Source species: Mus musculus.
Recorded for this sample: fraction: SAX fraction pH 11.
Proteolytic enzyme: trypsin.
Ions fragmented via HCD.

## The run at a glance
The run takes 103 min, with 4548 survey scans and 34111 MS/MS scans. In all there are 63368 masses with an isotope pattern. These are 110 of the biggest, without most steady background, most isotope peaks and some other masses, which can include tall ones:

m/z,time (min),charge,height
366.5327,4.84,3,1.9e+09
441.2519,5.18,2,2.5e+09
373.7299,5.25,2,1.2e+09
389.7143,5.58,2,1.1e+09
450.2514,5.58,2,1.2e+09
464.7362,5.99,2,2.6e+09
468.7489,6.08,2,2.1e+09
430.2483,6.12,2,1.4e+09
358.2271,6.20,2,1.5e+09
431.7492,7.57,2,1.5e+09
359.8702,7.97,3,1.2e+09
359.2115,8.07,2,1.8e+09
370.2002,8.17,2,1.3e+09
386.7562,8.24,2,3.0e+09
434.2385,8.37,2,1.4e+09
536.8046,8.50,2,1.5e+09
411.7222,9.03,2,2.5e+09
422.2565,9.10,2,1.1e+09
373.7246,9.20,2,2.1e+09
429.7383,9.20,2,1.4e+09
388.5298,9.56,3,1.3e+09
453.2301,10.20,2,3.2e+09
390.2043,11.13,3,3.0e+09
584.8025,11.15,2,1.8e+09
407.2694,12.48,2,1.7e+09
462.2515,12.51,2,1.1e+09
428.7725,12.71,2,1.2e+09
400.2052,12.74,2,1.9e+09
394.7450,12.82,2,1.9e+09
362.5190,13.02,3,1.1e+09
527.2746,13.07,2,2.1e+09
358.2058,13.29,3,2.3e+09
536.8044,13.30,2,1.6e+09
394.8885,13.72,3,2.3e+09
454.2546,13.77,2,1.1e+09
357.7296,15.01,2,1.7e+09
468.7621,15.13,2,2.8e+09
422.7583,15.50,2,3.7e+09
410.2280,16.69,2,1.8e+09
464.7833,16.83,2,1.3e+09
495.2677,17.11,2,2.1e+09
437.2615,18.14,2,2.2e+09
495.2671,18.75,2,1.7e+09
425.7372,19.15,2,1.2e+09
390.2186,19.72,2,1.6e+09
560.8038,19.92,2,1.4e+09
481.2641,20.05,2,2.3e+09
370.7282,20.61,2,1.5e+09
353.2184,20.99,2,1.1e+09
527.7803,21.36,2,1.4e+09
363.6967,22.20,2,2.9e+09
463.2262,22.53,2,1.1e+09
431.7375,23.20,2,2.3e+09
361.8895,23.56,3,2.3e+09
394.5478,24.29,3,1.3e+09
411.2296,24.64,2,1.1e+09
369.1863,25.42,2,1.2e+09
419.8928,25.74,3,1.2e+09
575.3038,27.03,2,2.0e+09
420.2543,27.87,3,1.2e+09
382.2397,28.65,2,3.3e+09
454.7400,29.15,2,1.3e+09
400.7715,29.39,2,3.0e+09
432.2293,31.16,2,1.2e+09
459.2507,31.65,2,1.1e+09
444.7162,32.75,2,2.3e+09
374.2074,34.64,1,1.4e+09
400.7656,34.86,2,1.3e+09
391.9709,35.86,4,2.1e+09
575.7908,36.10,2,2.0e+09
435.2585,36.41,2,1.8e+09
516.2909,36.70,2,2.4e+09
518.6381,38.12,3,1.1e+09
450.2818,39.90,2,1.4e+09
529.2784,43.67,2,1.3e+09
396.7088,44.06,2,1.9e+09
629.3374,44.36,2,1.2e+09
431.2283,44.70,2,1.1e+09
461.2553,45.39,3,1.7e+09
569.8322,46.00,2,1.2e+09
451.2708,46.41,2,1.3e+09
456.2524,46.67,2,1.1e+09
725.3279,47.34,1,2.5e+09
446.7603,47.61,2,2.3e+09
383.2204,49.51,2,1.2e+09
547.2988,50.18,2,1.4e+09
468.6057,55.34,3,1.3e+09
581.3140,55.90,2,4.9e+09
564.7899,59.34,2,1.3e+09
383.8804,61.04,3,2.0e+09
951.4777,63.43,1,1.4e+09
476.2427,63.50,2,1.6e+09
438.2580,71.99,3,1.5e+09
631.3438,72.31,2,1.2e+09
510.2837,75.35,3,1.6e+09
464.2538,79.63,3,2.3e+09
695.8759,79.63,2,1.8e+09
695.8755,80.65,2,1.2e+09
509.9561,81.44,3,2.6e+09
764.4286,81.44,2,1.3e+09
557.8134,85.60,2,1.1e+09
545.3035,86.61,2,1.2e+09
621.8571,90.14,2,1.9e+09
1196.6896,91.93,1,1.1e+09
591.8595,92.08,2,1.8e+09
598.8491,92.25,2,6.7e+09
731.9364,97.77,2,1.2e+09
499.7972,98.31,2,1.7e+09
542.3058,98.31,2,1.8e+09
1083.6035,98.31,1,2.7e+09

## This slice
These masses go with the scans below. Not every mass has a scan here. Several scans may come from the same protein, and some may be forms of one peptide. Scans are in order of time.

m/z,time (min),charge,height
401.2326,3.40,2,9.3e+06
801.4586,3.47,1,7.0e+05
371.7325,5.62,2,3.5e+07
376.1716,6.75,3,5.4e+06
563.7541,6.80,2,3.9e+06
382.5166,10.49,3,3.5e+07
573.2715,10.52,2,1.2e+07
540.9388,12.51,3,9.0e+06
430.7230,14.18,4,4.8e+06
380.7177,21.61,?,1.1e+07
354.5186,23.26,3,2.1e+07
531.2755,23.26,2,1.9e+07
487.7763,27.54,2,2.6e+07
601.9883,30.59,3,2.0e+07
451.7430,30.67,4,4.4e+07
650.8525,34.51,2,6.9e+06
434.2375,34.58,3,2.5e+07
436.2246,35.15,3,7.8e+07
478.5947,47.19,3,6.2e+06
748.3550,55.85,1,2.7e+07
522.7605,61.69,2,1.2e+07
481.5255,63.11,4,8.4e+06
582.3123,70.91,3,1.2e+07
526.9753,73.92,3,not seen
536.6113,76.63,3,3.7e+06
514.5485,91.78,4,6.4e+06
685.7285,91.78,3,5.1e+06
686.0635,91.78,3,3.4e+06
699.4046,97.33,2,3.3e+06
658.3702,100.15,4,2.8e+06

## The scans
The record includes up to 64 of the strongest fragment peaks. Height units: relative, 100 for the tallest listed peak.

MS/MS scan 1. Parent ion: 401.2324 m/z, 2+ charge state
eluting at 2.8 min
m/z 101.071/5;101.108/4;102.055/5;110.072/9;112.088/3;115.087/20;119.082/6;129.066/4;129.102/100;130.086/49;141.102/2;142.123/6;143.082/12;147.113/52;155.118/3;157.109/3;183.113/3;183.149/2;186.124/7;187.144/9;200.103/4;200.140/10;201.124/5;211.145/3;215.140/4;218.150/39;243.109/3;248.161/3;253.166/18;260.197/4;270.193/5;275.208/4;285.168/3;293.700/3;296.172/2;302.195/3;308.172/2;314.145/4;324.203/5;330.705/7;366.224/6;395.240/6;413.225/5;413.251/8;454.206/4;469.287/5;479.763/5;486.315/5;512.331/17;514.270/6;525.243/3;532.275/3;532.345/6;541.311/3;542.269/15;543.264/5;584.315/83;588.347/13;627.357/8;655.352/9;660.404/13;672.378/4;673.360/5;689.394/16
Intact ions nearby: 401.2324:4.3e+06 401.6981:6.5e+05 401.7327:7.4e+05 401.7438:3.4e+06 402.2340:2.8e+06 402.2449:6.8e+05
Best hit: IRAAGDAK
Confidence: secure
Protein: DNA topoisomerase 1 (Top1, Q04750)
Interpreted peaks:
y1 147.113
y2 218.150
y6 532.275
b2 270.193
b5 469.287
b6 584.315
b7 655.352
y1-18 129.102
y1-17 130.086
y2-18 200.140
y2-17 201.124
b2-17 253.166
b3-17 324.203
b4-17 395.240
a7 627.357
AG-28 internal 101.071
AA-28 internal 115.087
AG internal 129.066
AA internal 143.082
AAG internal 200.103
immonium K 101.108
immonium R-17 112.088

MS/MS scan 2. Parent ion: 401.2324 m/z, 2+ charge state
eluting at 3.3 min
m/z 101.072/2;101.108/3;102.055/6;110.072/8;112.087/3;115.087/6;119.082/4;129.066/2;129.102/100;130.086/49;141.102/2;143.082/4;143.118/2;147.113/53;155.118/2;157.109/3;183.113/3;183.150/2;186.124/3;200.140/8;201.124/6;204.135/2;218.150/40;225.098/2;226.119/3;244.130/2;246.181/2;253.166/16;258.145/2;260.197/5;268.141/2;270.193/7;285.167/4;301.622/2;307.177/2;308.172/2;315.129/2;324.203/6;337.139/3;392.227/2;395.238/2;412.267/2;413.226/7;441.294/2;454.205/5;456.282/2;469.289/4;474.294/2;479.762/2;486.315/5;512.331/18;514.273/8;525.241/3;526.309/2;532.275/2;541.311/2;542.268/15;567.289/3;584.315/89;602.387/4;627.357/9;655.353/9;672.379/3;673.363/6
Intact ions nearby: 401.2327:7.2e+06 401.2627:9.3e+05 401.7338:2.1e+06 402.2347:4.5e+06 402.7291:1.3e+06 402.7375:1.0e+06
Same precursor as scan 1. The peaks in common include that scan's b2, b5, b6, b7, y1, y2 and y6.
Best hit: IRAAGDAK
Confidence: secure
Protein: DNA topoisomerase 1 (Top1, Q04750)
Interpreted peaks:
y1 147.113
y2 218.150
y6 532.275
b2 270.193
b4 412.267
b5 469.289
b6 584.315
b7 655.353
y1-18 129.102
y1-17 130.086
y2-18 200.140
y2-17 201.124
b2-17 253.166
b3-17 324.203
b4-17 395.238
b6-17 567.289
a5 441.294
a7 627.357
p-18^2 392.227
AG-28 internal 101.072
AA-28 internal 115.087
AG internal 129.066
AA internal 143.082
AAGD internal 315.129
immonium K 101.108
immonium R-17 112.087

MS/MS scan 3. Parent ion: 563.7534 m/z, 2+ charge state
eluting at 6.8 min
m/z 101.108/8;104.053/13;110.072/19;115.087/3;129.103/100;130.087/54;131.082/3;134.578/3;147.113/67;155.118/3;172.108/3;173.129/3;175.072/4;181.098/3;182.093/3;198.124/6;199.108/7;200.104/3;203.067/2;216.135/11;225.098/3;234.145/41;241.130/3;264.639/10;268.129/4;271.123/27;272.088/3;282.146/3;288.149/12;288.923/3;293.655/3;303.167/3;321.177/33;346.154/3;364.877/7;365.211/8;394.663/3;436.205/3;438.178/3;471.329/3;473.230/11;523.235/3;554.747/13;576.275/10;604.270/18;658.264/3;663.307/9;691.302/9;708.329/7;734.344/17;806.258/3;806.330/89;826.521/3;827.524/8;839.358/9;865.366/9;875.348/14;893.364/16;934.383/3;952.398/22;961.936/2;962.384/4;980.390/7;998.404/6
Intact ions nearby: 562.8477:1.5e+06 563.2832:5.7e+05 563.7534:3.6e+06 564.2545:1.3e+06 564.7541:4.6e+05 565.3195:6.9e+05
Best hit: MRAGGMSDSSK
Confidence: secure
Protein: Golgi-specific brefeldin A-resistance guanine nucleotide exchange factor 1 (Gbf1, Q6DFZ1)
Interpreted peaks:
y1 147.113
y2 234.145
y3 321.177
y4 436.205
y5 523.235
y9 839.358
b2 288.149
b5 473.230
b6 604.270
b7 691.302
b7^2 346.154
b8 806.330
b9 893.364
b10 980.390
y1-18 129.103
y1-17 130.087
y2-18 216.135
y3-18 303.167
b2-17 271.123
b8-18^2 394.663
b9-18 875.348
b9-18^2 438.178
b10-18 962.384
a6 576.275
a7 663.307
a9 865.366
a10 952.398
p-18^2 554.747
SS internal 175.072
SD internal 203.067
immonium K 101.108
immonium M 104.053

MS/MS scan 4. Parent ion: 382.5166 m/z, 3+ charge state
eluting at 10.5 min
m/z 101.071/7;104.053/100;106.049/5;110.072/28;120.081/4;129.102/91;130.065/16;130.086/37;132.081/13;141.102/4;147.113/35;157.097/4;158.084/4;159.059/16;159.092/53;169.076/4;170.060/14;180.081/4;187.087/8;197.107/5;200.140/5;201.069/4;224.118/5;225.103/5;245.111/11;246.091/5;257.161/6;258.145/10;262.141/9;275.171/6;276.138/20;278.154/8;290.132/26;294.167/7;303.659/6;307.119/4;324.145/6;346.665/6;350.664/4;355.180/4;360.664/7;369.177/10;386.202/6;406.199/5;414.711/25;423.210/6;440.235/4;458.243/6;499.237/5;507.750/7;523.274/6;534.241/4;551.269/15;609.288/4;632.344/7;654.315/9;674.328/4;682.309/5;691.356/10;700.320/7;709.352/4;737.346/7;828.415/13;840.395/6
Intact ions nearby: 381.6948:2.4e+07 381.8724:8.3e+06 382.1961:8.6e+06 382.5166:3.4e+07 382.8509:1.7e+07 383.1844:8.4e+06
Best hit: MWHREQMK
Confidence: secure
Protein: Asparagine--tRNA ligase, cytoplasmic (Nars1, Q8BP47)
Interpreted peaks:
y1 147.113
y2 278.154
y5 691.356
y6 828.415
y6^2 414.711
y7^2 507.750
y1-18 129.102
y1-17 130.086
y5-17 674.328
y6-17^2 406.199
y7-17^2 499.237
a2 290.132
HR internal 294.167
WH internal 324.145
HRE internal 423.210
HREQ internal 551.269
WHRE internal 609.288
immonium Q 101.071
immonium M 104.053
immonium H 110.072
immonium W 159.092

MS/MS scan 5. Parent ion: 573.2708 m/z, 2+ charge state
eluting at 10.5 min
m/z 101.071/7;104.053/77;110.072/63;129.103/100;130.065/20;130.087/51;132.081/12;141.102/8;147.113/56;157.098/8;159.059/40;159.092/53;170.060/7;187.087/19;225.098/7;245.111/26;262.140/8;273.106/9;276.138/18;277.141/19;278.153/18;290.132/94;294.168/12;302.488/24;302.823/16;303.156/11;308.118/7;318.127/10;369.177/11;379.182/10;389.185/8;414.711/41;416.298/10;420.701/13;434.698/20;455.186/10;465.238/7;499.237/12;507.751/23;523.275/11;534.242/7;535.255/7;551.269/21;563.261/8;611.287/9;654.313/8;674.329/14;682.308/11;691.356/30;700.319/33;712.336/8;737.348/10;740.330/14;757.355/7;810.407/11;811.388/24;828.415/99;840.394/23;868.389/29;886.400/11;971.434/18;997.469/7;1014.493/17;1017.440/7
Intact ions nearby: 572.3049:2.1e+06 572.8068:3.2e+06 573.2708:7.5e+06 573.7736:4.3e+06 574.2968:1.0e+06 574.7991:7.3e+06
Same neutral mass as scan 4, at another charge and at about the same time. The peaks in common include scan 4's y1, y2, y5, y6, y6^2 and y7^2.
Best hit: MWHREQMK
Confidence: secure
Protein: Asparagine--tRNA ligase, cytoplasmic (Nars1, Q8BP47)
Interpreted peaks:
y1 147.113
y2 278.153
y4 535.255
y5 691.356
y6 828.415
y6^2 414.711
y7 1014.493
y7^2 507.751
b2 318.127
b3 455.186
b4 611.287
b5 740.330
b6 868.389
b6^2 434.698
y1-18 129.103
y1-17 130.087
y3-17 389.185
y5-17 674.329
y6-18 810.407
y6-17 811.388
y7-17 997.469
y7-17^2 499.237
a2 290.132
a5 712.336
a6 840.394
HR internal 294.168
HREQ internal 551.269
immonium Q 101.071
immonium M 104.053
immonium H 110.072
immonium W 159.092

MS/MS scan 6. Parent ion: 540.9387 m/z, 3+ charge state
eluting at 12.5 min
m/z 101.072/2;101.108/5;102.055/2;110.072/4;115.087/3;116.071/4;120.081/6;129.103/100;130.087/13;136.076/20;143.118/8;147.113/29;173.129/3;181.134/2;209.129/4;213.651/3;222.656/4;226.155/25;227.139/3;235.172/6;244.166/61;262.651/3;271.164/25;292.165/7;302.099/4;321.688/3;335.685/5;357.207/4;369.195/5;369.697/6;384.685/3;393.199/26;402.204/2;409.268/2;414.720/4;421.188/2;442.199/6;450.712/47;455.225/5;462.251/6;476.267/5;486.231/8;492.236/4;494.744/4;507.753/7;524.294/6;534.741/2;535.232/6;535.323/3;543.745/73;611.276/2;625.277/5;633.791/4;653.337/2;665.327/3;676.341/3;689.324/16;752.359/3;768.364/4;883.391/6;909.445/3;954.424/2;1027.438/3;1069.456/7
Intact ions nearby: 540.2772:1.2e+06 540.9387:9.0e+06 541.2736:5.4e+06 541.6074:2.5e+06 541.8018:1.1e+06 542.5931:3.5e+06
Best hit: RLRDEDDADYKPK
Confidence: secure
Protein: DNA topoisomerase 1 (Top1, Q04750)
Interpreted peaks:
y1 147.113
y2 244.166
y4 535.323
b3^2 213.651
b4^2 271.164
b5^2 335.685
b6^2 393.199
b7^2 450.712
b8^2 486.231
b9^2 543.745
b10^2 625.277
b11^2 689.324
y1-18 129.103
y1-17 130.087
y2-18 226.155
y2-17 227.139
b3-17 409.268
b4-17 524.294
b4-17^2 262.651
b5-17 653.337
b6-17 768.364
b6-17^2 384.685
b7-17 883.391
b7-17^2 442.199
b8-17 954.424
b9-17 1069.456
b9-18^2 534.741
b9-17^2 535.232
YK internal 292.165
DDA internal 302.099
immonium K 101.108
immonium E 102.055
immonium Y 136.076

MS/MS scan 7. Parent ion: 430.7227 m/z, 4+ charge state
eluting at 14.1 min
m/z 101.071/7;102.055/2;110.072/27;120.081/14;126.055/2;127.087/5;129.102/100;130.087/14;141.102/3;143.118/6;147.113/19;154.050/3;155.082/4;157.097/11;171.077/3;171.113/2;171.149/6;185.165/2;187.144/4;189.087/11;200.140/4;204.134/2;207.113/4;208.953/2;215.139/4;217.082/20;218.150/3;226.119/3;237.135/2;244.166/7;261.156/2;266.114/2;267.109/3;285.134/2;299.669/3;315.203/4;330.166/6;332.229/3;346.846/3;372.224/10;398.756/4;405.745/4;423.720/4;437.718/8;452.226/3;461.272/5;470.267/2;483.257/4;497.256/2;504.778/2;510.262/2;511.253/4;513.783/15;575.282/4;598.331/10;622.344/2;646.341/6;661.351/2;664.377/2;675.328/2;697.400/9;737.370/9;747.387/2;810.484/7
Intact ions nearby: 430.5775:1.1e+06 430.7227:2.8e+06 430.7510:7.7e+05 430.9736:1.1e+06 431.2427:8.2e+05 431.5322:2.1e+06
Best hit: DQRVTHHFQAQGPAK
Confidence: secure
Protein: E3 ubiquitin-protein ligase TRIM65 (Trim65, Q8BFW4)
Interpreted peaks:
y1 147.113
y2 218.150
y3 315.203
y4 372.224
b6 737.370
b7^2 437.718
b8^2 511.253
b9^2 575.282
y1-18 129.102
y1-17 130.087
y2-18 200.140
y5-17 483.257
GPA internal 226.119
immonium Q 101.071
immonium H 110.072
immonium F 120.081

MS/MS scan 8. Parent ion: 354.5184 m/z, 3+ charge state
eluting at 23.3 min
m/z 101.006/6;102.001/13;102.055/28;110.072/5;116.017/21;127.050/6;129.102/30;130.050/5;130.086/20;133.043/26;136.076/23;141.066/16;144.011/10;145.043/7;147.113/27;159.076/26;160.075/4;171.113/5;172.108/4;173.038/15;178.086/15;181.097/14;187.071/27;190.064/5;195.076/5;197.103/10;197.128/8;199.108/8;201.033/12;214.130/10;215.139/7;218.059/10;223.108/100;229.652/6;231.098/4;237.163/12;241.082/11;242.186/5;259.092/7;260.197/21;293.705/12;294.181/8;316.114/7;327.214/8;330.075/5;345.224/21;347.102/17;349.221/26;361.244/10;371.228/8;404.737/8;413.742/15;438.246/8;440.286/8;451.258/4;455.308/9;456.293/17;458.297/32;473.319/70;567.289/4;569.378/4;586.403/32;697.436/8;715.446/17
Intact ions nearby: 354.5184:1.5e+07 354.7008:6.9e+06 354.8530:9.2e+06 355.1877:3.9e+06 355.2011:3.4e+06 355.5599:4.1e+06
Best hit: C[Carbamidomethyl]GEELGRLK
Confidence: secure
Protein: 26S proteasome non-ATPase regulatory subunit 8 (Psmd8, Q9CX56)
Interpreted peaks:
y1 147.113
y2 260.197
y4 473.319
y4^2 237.163
y5 586.403
y5^2 293.705
y6 715.446
y8^2 451.258
b2 218.059
b3 347.102
y1-18 129.102
y1-17 130.086
y2-18 242.186
y4-18 455.308
y4-17 456.293
y5-17 569.378
y6-18 697.436
y6-18^2 349.221
y7-18^2 413.742
a1 133.043
a2 190.064
GEE internal 316.114
LGR internal 327.214
immonium E 102.055

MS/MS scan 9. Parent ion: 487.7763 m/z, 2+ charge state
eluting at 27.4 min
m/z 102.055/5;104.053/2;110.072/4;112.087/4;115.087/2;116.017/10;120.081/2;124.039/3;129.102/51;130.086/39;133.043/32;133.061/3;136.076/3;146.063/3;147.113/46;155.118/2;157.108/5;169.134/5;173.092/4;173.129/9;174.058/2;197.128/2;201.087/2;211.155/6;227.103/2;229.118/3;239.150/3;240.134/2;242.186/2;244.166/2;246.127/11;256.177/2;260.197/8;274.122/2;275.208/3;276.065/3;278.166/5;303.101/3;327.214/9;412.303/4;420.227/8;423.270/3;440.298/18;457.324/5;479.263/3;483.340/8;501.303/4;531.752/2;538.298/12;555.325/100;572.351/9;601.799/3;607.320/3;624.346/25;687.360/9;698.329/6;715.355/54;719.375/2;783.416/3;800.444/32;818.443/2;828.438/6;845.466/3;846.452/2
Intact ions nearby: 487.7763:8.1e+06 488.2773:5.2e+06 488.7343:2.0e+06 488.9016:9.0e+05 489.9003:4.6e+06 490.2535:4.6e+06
Best hit: RVALDC[Carbamidomethyl]IK
Confidence: secure
Protein: Golgi-specific brefeldin A-resistance guanine nucleotide exchange factor 1 (Gbf1, Q6DFZ1)
Interpreted peaks:
y1 147.113
y2 260.197
y3 420.227
y6 719.375
y7 818.443
b2 256.177
b3 327.214
b4 440.298
b5 555.325
b5^2 278.166
b6 715.355
b7 828.438
y1-18 129.102
y1-17 130.086
y2-18 242.186
b2-17 239.150
b4-17 423.270
b5-17 538.298
b6-17 698.329
a4 412.303
a6 687.360
a7 800.444
p-17^2 479.263
LD internal 229.118
C[Carbamidomethyl]I-28 internal 246.127
C[Carbamidomethyl]I internal 274.122
DC[Carbamidomethyl] internal 276.065
immonium R-17 112.087
immonium C(cam) 133.043

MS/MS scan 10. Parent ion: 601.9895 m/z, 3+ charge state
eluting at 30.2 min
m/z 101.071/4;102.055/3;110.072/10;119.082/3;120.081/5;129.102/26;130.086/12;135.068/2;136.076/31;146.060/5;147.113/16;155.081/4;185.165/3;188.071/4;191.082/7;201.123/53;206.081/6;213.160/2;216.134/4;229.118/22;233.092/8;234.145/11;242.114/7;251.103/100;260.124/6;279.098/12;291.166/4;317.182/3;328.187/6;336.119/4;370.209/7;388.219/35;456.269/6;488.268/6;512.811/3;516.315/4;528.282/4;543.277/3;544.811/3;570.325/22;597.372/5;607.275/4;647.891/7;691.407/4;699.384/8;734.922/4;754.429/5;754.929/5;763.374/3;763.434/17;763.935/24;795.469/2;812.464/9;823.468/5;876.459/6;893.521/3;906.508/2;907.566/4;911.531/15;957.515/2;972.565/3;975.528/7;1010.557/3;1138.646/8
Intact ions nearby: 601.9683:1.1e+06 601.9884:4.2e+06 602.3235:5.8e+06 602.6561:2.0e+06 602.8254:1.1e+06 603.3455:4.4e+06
Best hit: DYGSSPLHRFKKPGSK
Confidence: secure
Protein: Polypyrimidine tract-binding protein 1 (Ptbp1, P17225)
Interpreted peaks:
y1 147.113
y2 234.145
y3 291.166
y4 388.219
y5 516.315
y11^2 647.891
y12^2 691.407
y13^2 734.922
y14^2 763.434
b2 279.098
b3 336.119
y1-18 129.102
y1-17 130.086
y2-18 216.134
y4-18 370.209
y14-18^2 754.429
a2 251.103
PG internal 155.081
PGS internal 242.114
immonium H 110.072
immonium F 120.081
immonium Y 136.076
y14-18^2 isotope 754.929
y14^2 isotope 763.935

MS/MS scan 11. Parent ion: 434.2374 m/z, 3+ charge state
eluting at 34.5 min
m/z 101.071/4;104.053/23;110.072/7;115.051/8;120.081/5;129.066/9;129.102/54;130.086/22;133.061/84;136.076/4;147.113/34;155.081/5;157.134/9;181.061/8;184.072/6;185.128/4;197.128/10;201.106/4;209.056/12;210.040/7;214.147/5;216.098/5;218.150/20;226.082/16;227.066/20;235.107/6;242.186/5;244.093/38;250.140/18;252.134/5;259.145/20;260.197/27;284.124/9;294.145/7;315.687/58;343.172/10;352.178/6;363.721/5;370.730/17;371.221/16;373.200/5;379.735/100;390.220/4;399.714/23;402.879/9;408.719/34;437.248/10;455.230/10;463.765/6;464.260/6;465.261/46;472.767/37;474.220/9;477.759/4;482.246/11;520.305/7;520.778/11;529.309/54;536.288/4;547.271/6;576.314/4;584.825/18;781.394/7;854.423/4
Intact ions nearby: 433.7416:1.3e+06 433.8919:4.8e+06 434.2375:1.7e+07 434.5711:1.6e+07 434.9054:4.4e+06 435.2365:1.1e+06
Best hit: DQLADARRDLK
Confidence: secure
Protein: DNA topoisomerase 1 (Top1, Q04750)
Interpreted peaks:
y1 147.113
y2 260.197
y6^2 379.735
y7^2 437.248
y8^2 472.767
y9^2 529.309
b2 244.093
y1-18 129.102
y1-17 130.086
y2-18 242.186
y6-18^2 370.730
y6-17^2 371.221
y8-18^2 463.765
y9-18^2 520.305
y10-17^2 584.825
b2-18 226.082
b2-17 227.066
b8-17^2 455.230
a2 216.098
LA-28 internal 157.134
LA internal 185.128
DAR internal 343.172
immonium Q 101.071

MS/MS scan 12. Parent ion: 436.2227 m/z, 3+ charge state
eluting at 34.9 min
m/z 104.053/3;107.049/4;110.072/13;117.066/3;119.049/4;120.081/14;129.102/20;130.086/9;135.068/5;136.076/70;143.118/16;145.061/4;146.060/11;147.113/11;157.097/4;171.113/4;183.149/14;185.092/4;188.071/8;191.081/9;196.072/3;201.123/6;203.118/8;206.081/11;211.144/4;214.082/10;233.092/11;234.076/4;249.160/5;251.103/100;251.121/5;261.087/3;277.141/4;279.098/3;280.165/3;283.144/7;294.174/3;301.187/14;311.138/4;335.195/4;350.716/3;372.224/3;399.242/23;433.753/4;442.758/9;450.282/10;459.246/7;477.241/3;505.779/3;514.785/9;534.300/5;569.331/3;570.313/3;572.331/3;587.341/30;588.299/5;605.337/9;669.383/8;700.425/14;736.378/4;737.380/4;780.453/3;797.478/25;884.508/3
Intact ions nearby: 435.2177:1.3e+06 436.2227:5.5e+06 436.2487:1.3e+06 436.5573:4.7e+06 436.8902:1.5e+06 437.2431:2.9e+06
Relative to scan 10, this peptide measures about 497.30 Da lighter. Shared peaks include scan 10's b2 and y1. Moved by the same mass, divided by the ion's charge: scan 10's y11^2 to 399.242 (y6^2 here), y12^2 to 442.758 (y7^2 here), y14^2 to 514.785 (y9^2 here).
Best hit: DYGSSPLHRFK
Confidence: secure
Protein: Polypyrimidine tract-binding protein 1 (Ptbp1, P17225)
Interpreted peaks:
y1 147.113
y3 450.282
y4 587.341
y4^2 294.174
y5 700.425
y5^2 350.716
y6 797.478
y6^2 399.242
y7 884.508
y7^2 442.758
y9^2 514.785
b2 279.098
y1-18 129.102
y1-17 130.086
y4-18 569.331
y4-17 570.313
y6-17 780.453
y7-18^2 433.753
y9-18^2 505.779
b2-18 261.087
a2 251.103
GS-28 internal 117.066
GS internal 145.061
SP-28 internal 157.097
PL-28 internal 183.149
SP internal 185.092
PL internal 211.144
immonium H 110.072
immonium F 120.081
immonium Y 136.076

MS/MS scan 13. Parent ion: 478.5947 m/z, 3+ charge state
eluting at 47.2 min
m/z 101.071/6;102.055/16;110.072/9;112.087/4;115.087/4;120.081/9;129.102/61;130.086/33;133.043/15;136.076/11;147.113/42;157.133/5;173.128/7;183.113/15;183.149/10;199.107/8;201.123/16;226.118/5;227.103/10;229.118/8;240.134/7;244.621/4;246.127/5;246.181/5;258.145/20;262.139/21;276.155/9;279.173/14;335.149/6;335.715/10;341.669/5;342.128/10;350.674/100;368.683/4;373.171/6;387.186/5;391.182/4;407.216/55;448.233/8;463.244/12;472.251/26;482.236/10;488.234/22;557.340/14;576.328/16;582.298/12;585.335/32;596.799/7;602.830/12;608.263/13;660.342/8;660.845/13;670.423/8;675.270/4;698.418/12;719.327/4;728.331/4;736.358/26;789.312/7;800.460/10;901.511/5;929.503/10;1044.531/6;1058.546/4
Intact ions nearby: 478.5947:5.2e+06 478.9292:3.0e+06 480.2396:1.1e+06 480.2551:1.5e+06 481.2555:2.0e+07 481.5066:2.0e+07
Best hit: LSRDLIC[Carbamidomethyl]LC[Carbamidomethyl]RK
Confidence: secure
Protein: Alpha-defensin 22 (Defa22, Q8C1N8)
Interpreted peaks:
y1 147.113
y3 463.244
y4 576.328
y5 736.358
y5^2 368.683
y10^2 660.845
b2 201.123
b4 472.251
b5 585.335
b6 698.418
y1-18 129.102
y1-17 130.086
y5-17 719.327
b2-18 183.113
a2 173.128
a5 557.340
a6 670.423
immonium R-17 112.087
immonium C(cam) 133.043

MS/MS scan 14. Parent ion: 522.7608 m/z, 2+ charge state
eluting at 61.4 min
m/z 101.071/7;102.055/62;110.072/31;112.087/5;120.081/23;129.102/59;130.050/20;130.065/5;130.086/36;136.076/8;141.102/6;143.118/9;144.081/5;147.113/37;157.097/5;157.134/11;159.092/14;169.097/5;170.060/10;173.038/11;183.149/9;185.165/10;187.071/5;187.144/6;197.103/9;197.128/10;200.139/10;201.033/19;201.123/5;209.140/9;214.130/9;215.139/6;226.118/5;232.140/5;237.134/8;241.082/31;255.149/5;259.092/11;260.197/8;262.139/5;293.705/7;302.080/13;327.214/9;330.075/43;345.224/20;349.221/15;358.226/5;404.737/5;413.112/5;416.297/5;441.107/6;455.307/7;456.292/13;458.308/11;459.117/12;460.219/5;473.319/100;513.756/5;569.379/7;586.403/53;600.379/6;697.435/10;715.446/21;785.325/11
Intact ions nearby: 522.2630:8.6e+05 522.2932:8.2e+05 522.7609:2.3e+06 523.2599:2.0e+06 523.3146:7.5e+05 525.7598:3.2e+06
Relative to scan 8, the neutral mass is about 17.03 Da lighter. The peaks in common include that scan's y1, y2, y4, y5, y5^2 and y6. Moved by the same mass: that scan's b2 to 201.033, b3 to 330.075.
Best hit: C[Pyro-carbamidomethyl]GEELGRLK
Confidence: favoured
Protein: 26S proteasome non-ATPase regulatory subunit 8 (Psmd8, Q9CX56), if the peptide is right
Interpreted peaks:
y1 147.113
y2 260.197
y3 416.297
y4 473.319
y5 586.403
y5^2 293.705
y6 715.446
y6^2 358.226
b2 201.033
b3 330.075
b4 459.117
b7 785.325
y1-18 129.102
y1-17 130.086
y4-18 455.307
y4-17 456.292
y5-17 569.379
y6-18 697.435
y6-18^2 349.221
b4-18 441.107
a2 173.038
a3 302.080
p-18^2 513.756
GE internal 187.071
GR internal 214.130
EE-18 internal 241.082
EE internal 259.092
LGR internal 327.214
immonium E 102.055
immonium R-17 112.087

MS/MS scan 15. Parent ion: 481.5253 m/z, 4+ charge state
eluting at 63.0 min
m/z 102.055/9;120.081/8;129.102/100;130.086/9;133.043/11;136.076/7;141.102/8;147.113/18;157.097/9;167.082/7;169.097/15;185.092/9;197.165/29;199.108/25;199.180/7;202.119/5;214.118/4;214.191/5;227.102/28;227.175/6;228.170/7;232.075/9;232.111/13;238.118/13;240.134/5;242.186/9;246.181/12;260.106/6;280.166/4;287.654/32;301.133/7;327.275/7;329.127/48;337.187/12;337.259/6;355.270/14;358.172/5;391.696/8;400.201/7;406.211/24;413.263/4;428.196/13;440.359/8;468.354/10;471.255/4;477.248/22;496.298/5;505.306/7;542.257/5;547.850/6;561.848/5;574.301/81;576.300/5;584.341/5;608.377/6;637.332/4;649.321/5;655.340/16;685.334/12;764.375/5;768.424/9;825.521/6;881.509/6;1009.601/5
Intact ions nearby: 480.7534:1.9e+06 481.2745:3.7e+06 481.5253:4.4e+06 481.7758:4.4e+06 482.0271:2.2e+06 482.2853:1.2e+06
Best hit: KIIIKNDPSLPEPAC[Carbamidomethyl]VK as its M+1 isotope
Confidence: secure
Protein: Asparagine--tRNA ligase, cytoplasmic (Nars1, Q8BP47)
Interpreted peaks:
y1 147.113
y2 246.181
y3 406.211
y4 477.248
y5 574.301
y5^2 287.654
b2 242.186
b3 355.270
b4 468.354
b7 825.521
b7^2 413.263
b9 1009.601
b9^2 505.306
b10^2 561.848
y1-18 129.102
y1-17 130.086
y2-18 228.170
y6-18 685.334
y7-18^2 391.696
b3-18 337.259
b9-18^2 496.298
a2 214.191
a3 327.275
a4 440.359
PAC[Carbamidomethyl] internal 329.127
KND internal 358.172
PAC[Carbamidomethyl]V internal 428.196
IKND internal 471.255
immonium E 102.055
immonium C(cam) 133.043

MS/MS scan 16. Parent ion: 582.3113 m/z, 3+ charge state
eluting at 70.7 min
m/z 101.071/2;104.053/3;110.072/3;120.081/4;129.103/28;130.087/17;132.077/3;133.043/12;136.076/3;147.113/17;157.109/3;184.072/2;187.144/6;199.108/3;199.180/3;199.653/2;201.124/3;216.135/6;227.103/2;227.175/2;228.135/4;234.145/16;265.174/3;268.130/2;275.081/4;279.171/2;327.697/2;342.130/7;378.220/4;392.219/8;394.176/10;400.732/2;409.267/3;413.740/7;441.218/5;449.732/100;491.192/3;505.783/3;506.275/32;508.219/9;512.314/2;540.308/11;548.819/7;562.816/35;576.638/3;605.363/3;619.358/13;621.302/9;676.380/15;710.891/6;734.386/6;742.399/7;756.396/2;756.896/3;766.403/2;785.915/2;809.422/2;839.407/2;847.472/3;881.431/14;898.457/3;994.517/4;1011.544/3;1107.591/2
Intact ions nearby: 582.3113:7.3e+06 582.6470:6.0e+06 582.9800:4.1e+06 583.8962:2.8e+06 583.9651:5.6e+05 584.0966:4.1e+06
Best hit: RRIMPEDIIINC[Carbamidomethyl]SK
Confidence: secure
Protein: DNA topoisomerase 1 (Top1, Q04750)
Interpreted peaks:
y1 147.113
y2 234.145
y3 394.176
y4 508.219
y5 621.302
y6 734.386
y7 847.472
b2^2 157.109
b4^2 279.171
b5^2 327.697
b6^2 392.219
b7 898.457
b7^2 449.732
b8 1011.544
b8^2 506.275
b9^2 562.816
b10^2 619.358
b11^2 676.380
b12^2 756.396
y1-18 129.103
y1-17 130.087
y2-18 216.135
y4-17 491.192
y13-18^2 785.915
b3-17 409.267
b4-17 540.308
b6-17 766.403
b7-17 881.431
b7-17^2 441.218
b8-17 994.517
b9-17 1107.591
p-17^3 576.638
PE-28 internal 199.108
II-28 internal 199.180
PE internal 227.103
II internal 227.175
IN internal 228.135
NC[Carbamidomethyl] internal 275.081
PED internal 342.130
immonium M 104.053
immonium C(cam) 133.043
b12^2 isotope 756.896

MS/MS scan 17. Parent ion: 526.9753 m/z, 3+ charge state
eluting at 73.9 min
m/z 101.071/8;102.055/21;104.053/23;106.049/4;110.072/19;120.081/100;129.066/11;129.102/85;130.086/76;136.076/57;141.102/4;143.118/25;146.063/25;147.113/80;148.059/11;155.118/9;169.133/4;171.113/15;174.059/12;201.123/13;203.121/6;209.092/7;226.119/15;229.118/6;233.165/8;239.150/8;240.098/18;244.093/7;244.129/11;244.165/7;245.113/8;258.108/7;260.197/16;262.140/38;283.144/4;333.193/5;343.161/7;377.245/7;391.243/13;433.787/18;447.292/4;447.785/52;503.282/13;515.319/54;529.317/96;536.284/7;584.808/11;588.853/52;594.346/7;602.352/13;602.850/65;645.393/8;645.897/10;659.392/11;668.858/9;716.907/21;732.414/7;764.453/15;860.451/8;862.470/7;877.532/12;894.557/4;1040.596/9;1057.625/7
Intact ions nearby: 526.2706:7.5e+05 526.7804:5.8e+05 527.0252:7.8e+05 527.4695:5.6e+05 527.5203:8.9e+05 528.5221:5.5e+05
Best hit: VRQRAVALYFIDK
Confidence: secure
Protein: DNA topoisomerase 1 (Top1, Q04750)
Interpreted peaks:
y1 147.113
y2 262.140
b7^2 391.243
b8 894.557
b8^2 447.785
b9 1057.625
b9^2 529.317
b10^2 602.850
b11^2 659.392
b12^2 716.907
y1-18 129.102
y1-17 130.086
y2-18 244.129
y2-17 245.113
b2-17 239.150
b2-17^2 120.081
b5-17 594.346
b7-17 764.453
b8-17 877.532
b9-17 1040.596
AV-28 internal 143.118
AV internal 171.113
ID-28 internal 201.123
ID internal 229.118
immonium Q 101.071
immonium Y 136.076

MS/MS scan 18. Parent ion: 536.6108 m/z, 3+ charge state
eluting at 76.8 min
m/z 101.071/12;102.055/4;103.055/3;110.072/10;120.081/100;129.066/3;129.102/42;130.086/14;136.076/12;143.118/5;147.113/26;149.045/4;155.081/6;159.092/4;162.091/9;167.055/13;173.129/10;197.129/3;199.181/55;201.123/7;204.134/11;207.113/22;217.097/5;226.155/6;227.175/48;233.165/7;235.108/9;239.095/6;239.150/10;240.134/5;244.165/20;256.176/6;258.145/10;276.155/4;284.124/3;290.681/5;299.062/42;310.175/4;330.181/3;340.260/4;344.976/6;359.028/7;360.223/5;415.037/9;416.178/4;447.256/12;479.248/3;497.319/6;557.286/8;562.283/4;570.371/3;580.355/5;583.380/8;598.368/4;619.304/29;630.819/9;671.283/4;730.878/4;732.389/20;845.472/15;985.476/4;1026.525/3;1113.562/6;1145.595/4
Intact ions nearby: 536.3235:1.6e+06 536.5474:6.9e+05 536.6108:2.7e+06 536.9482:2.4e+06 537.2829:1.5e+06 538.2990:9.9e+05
Best hit: FSLFSAAVRESHEK
Confidence: secure
Protein: Mitochondrial potassium channel (Ccdc51, Q3URS9)
Interpreted peaks:
y1 147.113
y2 276.155
y3^2 207.113
y9 1026.525
y10 1113.562
y10^2 557.286
y11^2 630.819
y13^2 730.878
b2 235.108
y1-18 129.102
y1-17 130.086
y2-18 258.145
b2-18 217.097
b3-18 330.181
immonium E 102.055
immonium H 110.072
immonium F 120.081

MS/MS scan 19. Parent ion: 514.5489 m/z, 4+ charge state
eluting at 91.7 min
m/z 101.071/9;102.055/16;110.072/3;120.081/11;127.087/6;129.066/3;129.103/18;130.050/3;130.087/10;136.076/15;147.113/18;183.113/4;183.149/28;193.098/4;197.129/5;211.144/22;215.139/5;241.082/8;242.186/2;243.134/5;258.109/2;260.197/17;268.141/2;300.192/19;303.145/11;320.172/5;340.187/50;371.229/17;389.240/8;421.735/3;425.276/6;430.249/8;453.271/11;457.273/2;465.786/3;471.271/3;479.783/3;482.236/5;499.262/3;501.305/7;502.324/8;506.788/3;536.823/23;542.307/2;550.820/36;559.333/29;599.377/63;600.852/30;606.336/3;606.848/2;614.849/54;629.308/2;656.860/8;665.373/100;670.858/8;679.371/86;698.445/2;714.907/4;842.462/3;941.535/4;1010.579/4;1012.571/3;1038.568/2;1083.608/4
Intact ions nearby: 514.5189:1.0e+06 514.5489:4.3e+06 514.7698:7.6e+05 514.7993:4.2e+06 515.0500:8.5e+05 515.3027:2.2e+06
Best hit: YRVGLNRVAAQEVPIEIK
Confidence: secure
Protein: Acyl-coenzyme A thioesterase 8 (Acot8, P58137)
Interpreted peaks:
y1 147.113
y2 260.197
y3 389.240
y4 502.324
y5 599.377
y5^2 300.192
y6 698.445
b2 320.172
b7^2 430.249
b8^2 479.783
b10^2 550.820
b11^2 614.849
b12^2 679.371
y1-18 129.103
y1-17 130.087
y2-18 242.186
y3-18 371.229
b2-17 303.145
b7-17 842.462
b7-17^2 421.735
b8-17 941.535
b8-17^2 471.271
b9-17 1012.571
b9-17^2 506.788
b10-17 1083.608
b10-17^2 542.307
b11-17^2 606.336
b12-17^2 670.858
PI-28 internal 183.149
VP internal 197.129
PI internal 211.144
IE-28 internal 215.139
IE internal 243.134
QE internal 258.109
PIE internal 340.187
PIEI internal 453.271
immonium Q 101.071
immonium E 102.055
immonium Y 136.076

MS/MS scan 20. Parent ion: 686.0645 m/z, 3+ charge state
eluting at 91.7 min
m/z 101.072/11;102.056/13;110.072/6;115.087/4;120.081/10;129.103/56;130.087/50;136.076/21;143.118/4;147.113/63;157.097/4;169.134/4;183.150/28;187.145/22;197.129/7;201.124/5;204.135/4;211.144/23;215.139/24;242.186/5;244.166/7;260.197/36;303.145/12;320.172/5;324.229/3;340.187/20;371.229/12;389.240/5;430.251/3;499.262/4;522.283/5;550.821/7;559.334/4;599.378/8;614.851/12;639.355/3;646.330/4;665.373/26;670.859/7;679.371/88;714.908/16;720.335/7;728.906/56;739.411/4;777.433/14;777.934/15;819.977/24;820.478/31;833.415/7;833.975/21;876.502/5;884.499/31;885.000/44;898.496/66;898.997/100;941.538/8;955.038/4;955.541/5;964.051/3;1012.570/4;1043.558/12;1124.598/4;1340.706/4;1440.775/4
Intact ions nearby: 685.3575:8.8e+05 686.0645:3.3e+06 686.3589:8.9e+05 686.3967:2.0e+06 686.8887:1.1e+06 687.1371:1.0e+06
Best hit: YRVGLNRVAAQEVPIEIK as its M+1 isotope
Confidence: secure
Protein: Acyl-coenzyme A thioesterase 8 (Acot8, P58137)
Interpreted peaks:
y1 147.113
y2 260.197
y3 389.240
y5 599.378
y8 955.541
b2 320.172
b7^2 430.251
b10^2 550.821
b11^2 614.851
b12^2 679.371
b13^2 728.906
b14^2 777.433
b15^2 833.975
b16^2 898.496
b17^2 955.038
y1-18 129.103
y1-17 130.087
y2-18 242.186
y3-18 371.229
b2-17 303.145
b8-17 941.538
b9-17 1012.570
b12-17 1340.706
b12-17^2 670.859
VG internal 157.097
VP-28 internal 169.134
PI-28 internal 183.150
VP internal 197.129
PI internal 211.144
PIE internal 340.187
immonium Q 101.072
immonium E 102.056
immonium Y 136.076
b14^2 isotope 777.934
b16^2 isotope 898.997

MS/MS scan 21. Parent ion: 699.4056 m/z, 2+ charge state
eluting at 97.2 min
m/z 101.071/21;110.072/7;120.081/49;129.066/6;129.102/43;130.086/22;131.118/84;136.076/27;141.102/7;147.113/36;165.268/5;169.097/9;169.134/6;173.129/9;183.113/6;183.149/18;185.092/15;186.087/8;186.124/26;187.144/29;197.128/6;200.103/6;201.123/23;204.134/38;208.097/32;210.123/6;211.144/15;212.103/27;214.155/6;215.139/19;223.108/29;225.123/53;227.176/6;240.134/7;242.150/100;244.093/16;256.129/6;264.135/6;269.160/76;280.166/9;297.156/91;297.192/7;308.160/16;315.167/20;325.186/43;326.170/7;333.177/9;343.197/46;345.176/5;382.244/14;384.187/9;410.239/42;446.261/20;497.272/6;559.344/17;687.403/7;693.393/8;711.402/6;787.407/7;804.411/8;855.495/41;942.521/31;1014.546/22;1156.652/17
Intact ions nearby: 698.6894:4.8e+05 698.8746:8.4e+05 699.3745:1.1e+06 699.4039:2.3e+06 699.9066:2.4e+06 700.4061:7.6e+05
Best hit: LQTLSPAQLLEGK
Confidence: secure
Protein: V-set and immunoglobulin domain-containing protein 10 (Vsig10, D3YX43)
Interpreted peaks:
y1 147.113
y2 204.134
y3 333.177
y4 446.261
y5 559.344
y6 687.403
y8 855.495
y9 942.521
y11 1156.652
b2 242.150
b3 343.197
b7 711.402
y1-18 129.102
y1-17 130.086
y2-18 186.124
y3-18 315.167
b2-17 225.123
b3-18 325.186
b3-17 326.170
b7-18 693.393
a2 214.155
SPA internal 256.129
PAQ internal 297.156
SPAQ internal 384.187
PAQL internal 410.239
immonium Q 101.071

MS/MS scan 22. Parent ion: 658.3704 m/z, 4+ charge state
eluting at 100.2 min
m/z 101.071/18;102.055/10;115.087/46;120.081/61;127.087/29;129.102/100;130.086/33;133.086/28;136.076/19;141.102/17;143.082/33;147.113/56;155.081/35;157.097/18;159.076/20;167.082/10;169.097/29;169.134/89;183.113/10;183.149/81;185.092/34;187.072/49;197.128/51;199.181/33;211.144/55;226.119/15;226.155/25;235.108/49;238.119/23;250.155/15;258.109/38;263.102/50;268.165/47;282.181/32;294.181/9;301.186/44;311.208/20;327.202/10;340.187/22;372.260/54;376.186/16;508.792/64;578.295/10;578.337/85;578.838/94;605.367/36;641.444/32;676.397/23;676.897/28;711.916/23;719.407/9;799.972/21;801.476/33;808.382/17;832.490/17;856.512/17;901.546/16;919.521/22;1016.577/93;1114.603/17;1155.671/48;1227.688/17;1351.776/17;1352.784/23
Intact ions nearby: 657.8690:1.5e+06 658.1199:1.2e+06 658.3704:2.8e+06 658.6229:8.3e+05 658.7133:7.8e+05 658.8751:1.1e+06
Best hit: AADAGPLETLGPLAPVPSAVC[Carbamidomethyl]PLRKK as its M+2 isotope
Confidence: probable
Protein: E3 ubiquitin-protein ligase TRIM65 (Trim65, Q8BFW4)
Interpreted peaks:
y1 147.113
y5 641.444
y6 801.476
y10 1155.671
y10^2 578.337
y12 1351.776
y12^2 676.397
y13^2 711.916
b2 143.082
b3 258.109
y1-18 129.102
y1-17 130.086
b7-18 578.295
b9-18 808.382
a2 115.087
AGP internal 226.119
GPL internal 268.165
PLA internal 282.181
PVP internal 294.181
PLE internal 340.187
immonium E 102.055
y10^2 isotope 578.838
y12^2 isotope 676.897
y12 isotope 1352.784

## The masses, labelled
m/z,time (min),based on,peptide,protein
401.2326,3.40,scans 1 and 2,IRAAGDAK,Top1
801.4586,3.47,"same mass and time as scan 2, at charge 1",IRAAGDAK,Top1
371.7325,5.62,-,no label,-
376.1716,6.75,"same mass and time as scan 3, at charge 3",MRAGGMSDSSK,Gbf1
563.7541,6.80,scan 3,MRAGGMSDSSK,Gbf1
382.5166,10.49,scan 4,MWHREQMK,Nars1
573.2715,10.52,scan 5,MWHREQMK,Nars1
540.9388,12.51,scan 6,RLRDEDDADYKPK,Top1
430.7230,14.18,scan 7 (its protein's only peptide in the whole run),DQRVTHHFQAQGPAK,Trim65 (rests on one peptide)
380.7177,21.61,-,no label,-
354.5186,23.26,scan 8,C[Carbamidomethyl]GEELGRLK,Psmd8
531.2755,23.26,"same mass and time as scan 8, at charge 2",C[Carbamidomethyl]GEELGRLK,Psmd8
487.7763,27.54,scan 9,RVALDC[Carbamidomethyl]IK,Gbf1
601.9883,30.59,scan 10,DYGSSPLHRFKKPGSK,Ptbp1
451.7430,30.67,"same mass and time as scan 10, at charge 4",DYGSSPLHRFKKPGSK,Ptbp1
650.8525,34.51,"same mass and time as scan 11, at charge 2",DQLADARRDLK,Top1
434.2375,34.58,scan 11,DQLADARRDLK,Top1
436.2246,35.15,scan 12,DYGSSPLHRFK,Ptbp1
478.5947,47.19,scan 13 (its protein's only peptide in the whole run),LSRDLIC[Carbamidomethyl]LC[Carbamidomethyl]RK,Defa22 (rests on one peptide)
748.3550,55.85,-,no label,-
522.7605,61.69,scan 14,C[Pyro-carbamidomethyl]GEELGRLK (uncertain),"Psmd8, if the peptide is right"
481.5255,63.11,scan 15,KIIIKNDPSLPEPAC[Carbamidomethyl]VK as its M+1 isotope,Nars1
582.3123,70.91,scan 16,RRIMPEDIIINC[Carbamidomethyl]SK,Top1
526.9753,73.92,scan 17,VRQRAVALYFIDK,Top1
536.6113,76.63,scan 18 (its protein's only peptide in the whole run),FSLFSAAVRESHEK,Ccdc51 (rests on one peptide)
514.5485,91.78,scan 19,YRVGLNRVAAQEVPIEIK,Acot8
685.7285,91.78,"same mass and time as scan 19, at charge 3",YRVGLNRVAAQEVPIEIK,Acot8
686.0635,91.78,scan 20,YRVGLNRVAAQEVPIEIK as its M+1 isotope,Acot8
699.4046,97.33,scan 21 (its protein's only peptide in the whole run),LQTLSPAQLLEGK,Vsig10 (rests on one peptide)
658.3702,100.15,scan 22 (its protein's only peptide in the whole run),AADAGPLETLGPLAPVPSAVC[Carbamidomethyl]PLRKK as its M+2 isotope,Trim65 (rests on one peptide)

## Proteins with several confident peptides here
- Scans 1, 2, 6, 11, 16 and 17: 5 peptides of DNA topoisomerase 1 (Top1, Q04750). These scans cover residues 96-103, 140-152, 377-390, 474-486 and 658-668 of its 767 residues.
- Scans 3 and 9: 2 peptides of Golgi-specific brefeldin A-resistance guanine nucleotide exchange factor 1 (Gbf1, Q6DFZ1). These scans cover residues 216-226 and 1105-1112 of its 1861 residues.
- Scans 4, 5 and 15: 2 peptides of Asparagine--tRNA ligase, cytoplasmic (Nars1, Q8BP47). These scans cover residues 80-87 and 111-127 of its 559 residues.
- Scans 7 and 22: 2 peptides of E3 ubiquitin-protein ligase TRIM65 (Trim65, Q8BFW4). These scans cover residues 303-328 and 353-367 of its 522 residues.
- Scans 10 and 12: 2 peptides of Polypyrimidine tract-binding protein 1 (Ptbp1, P17225). These scans cover residues 453-468 of its 555 residues.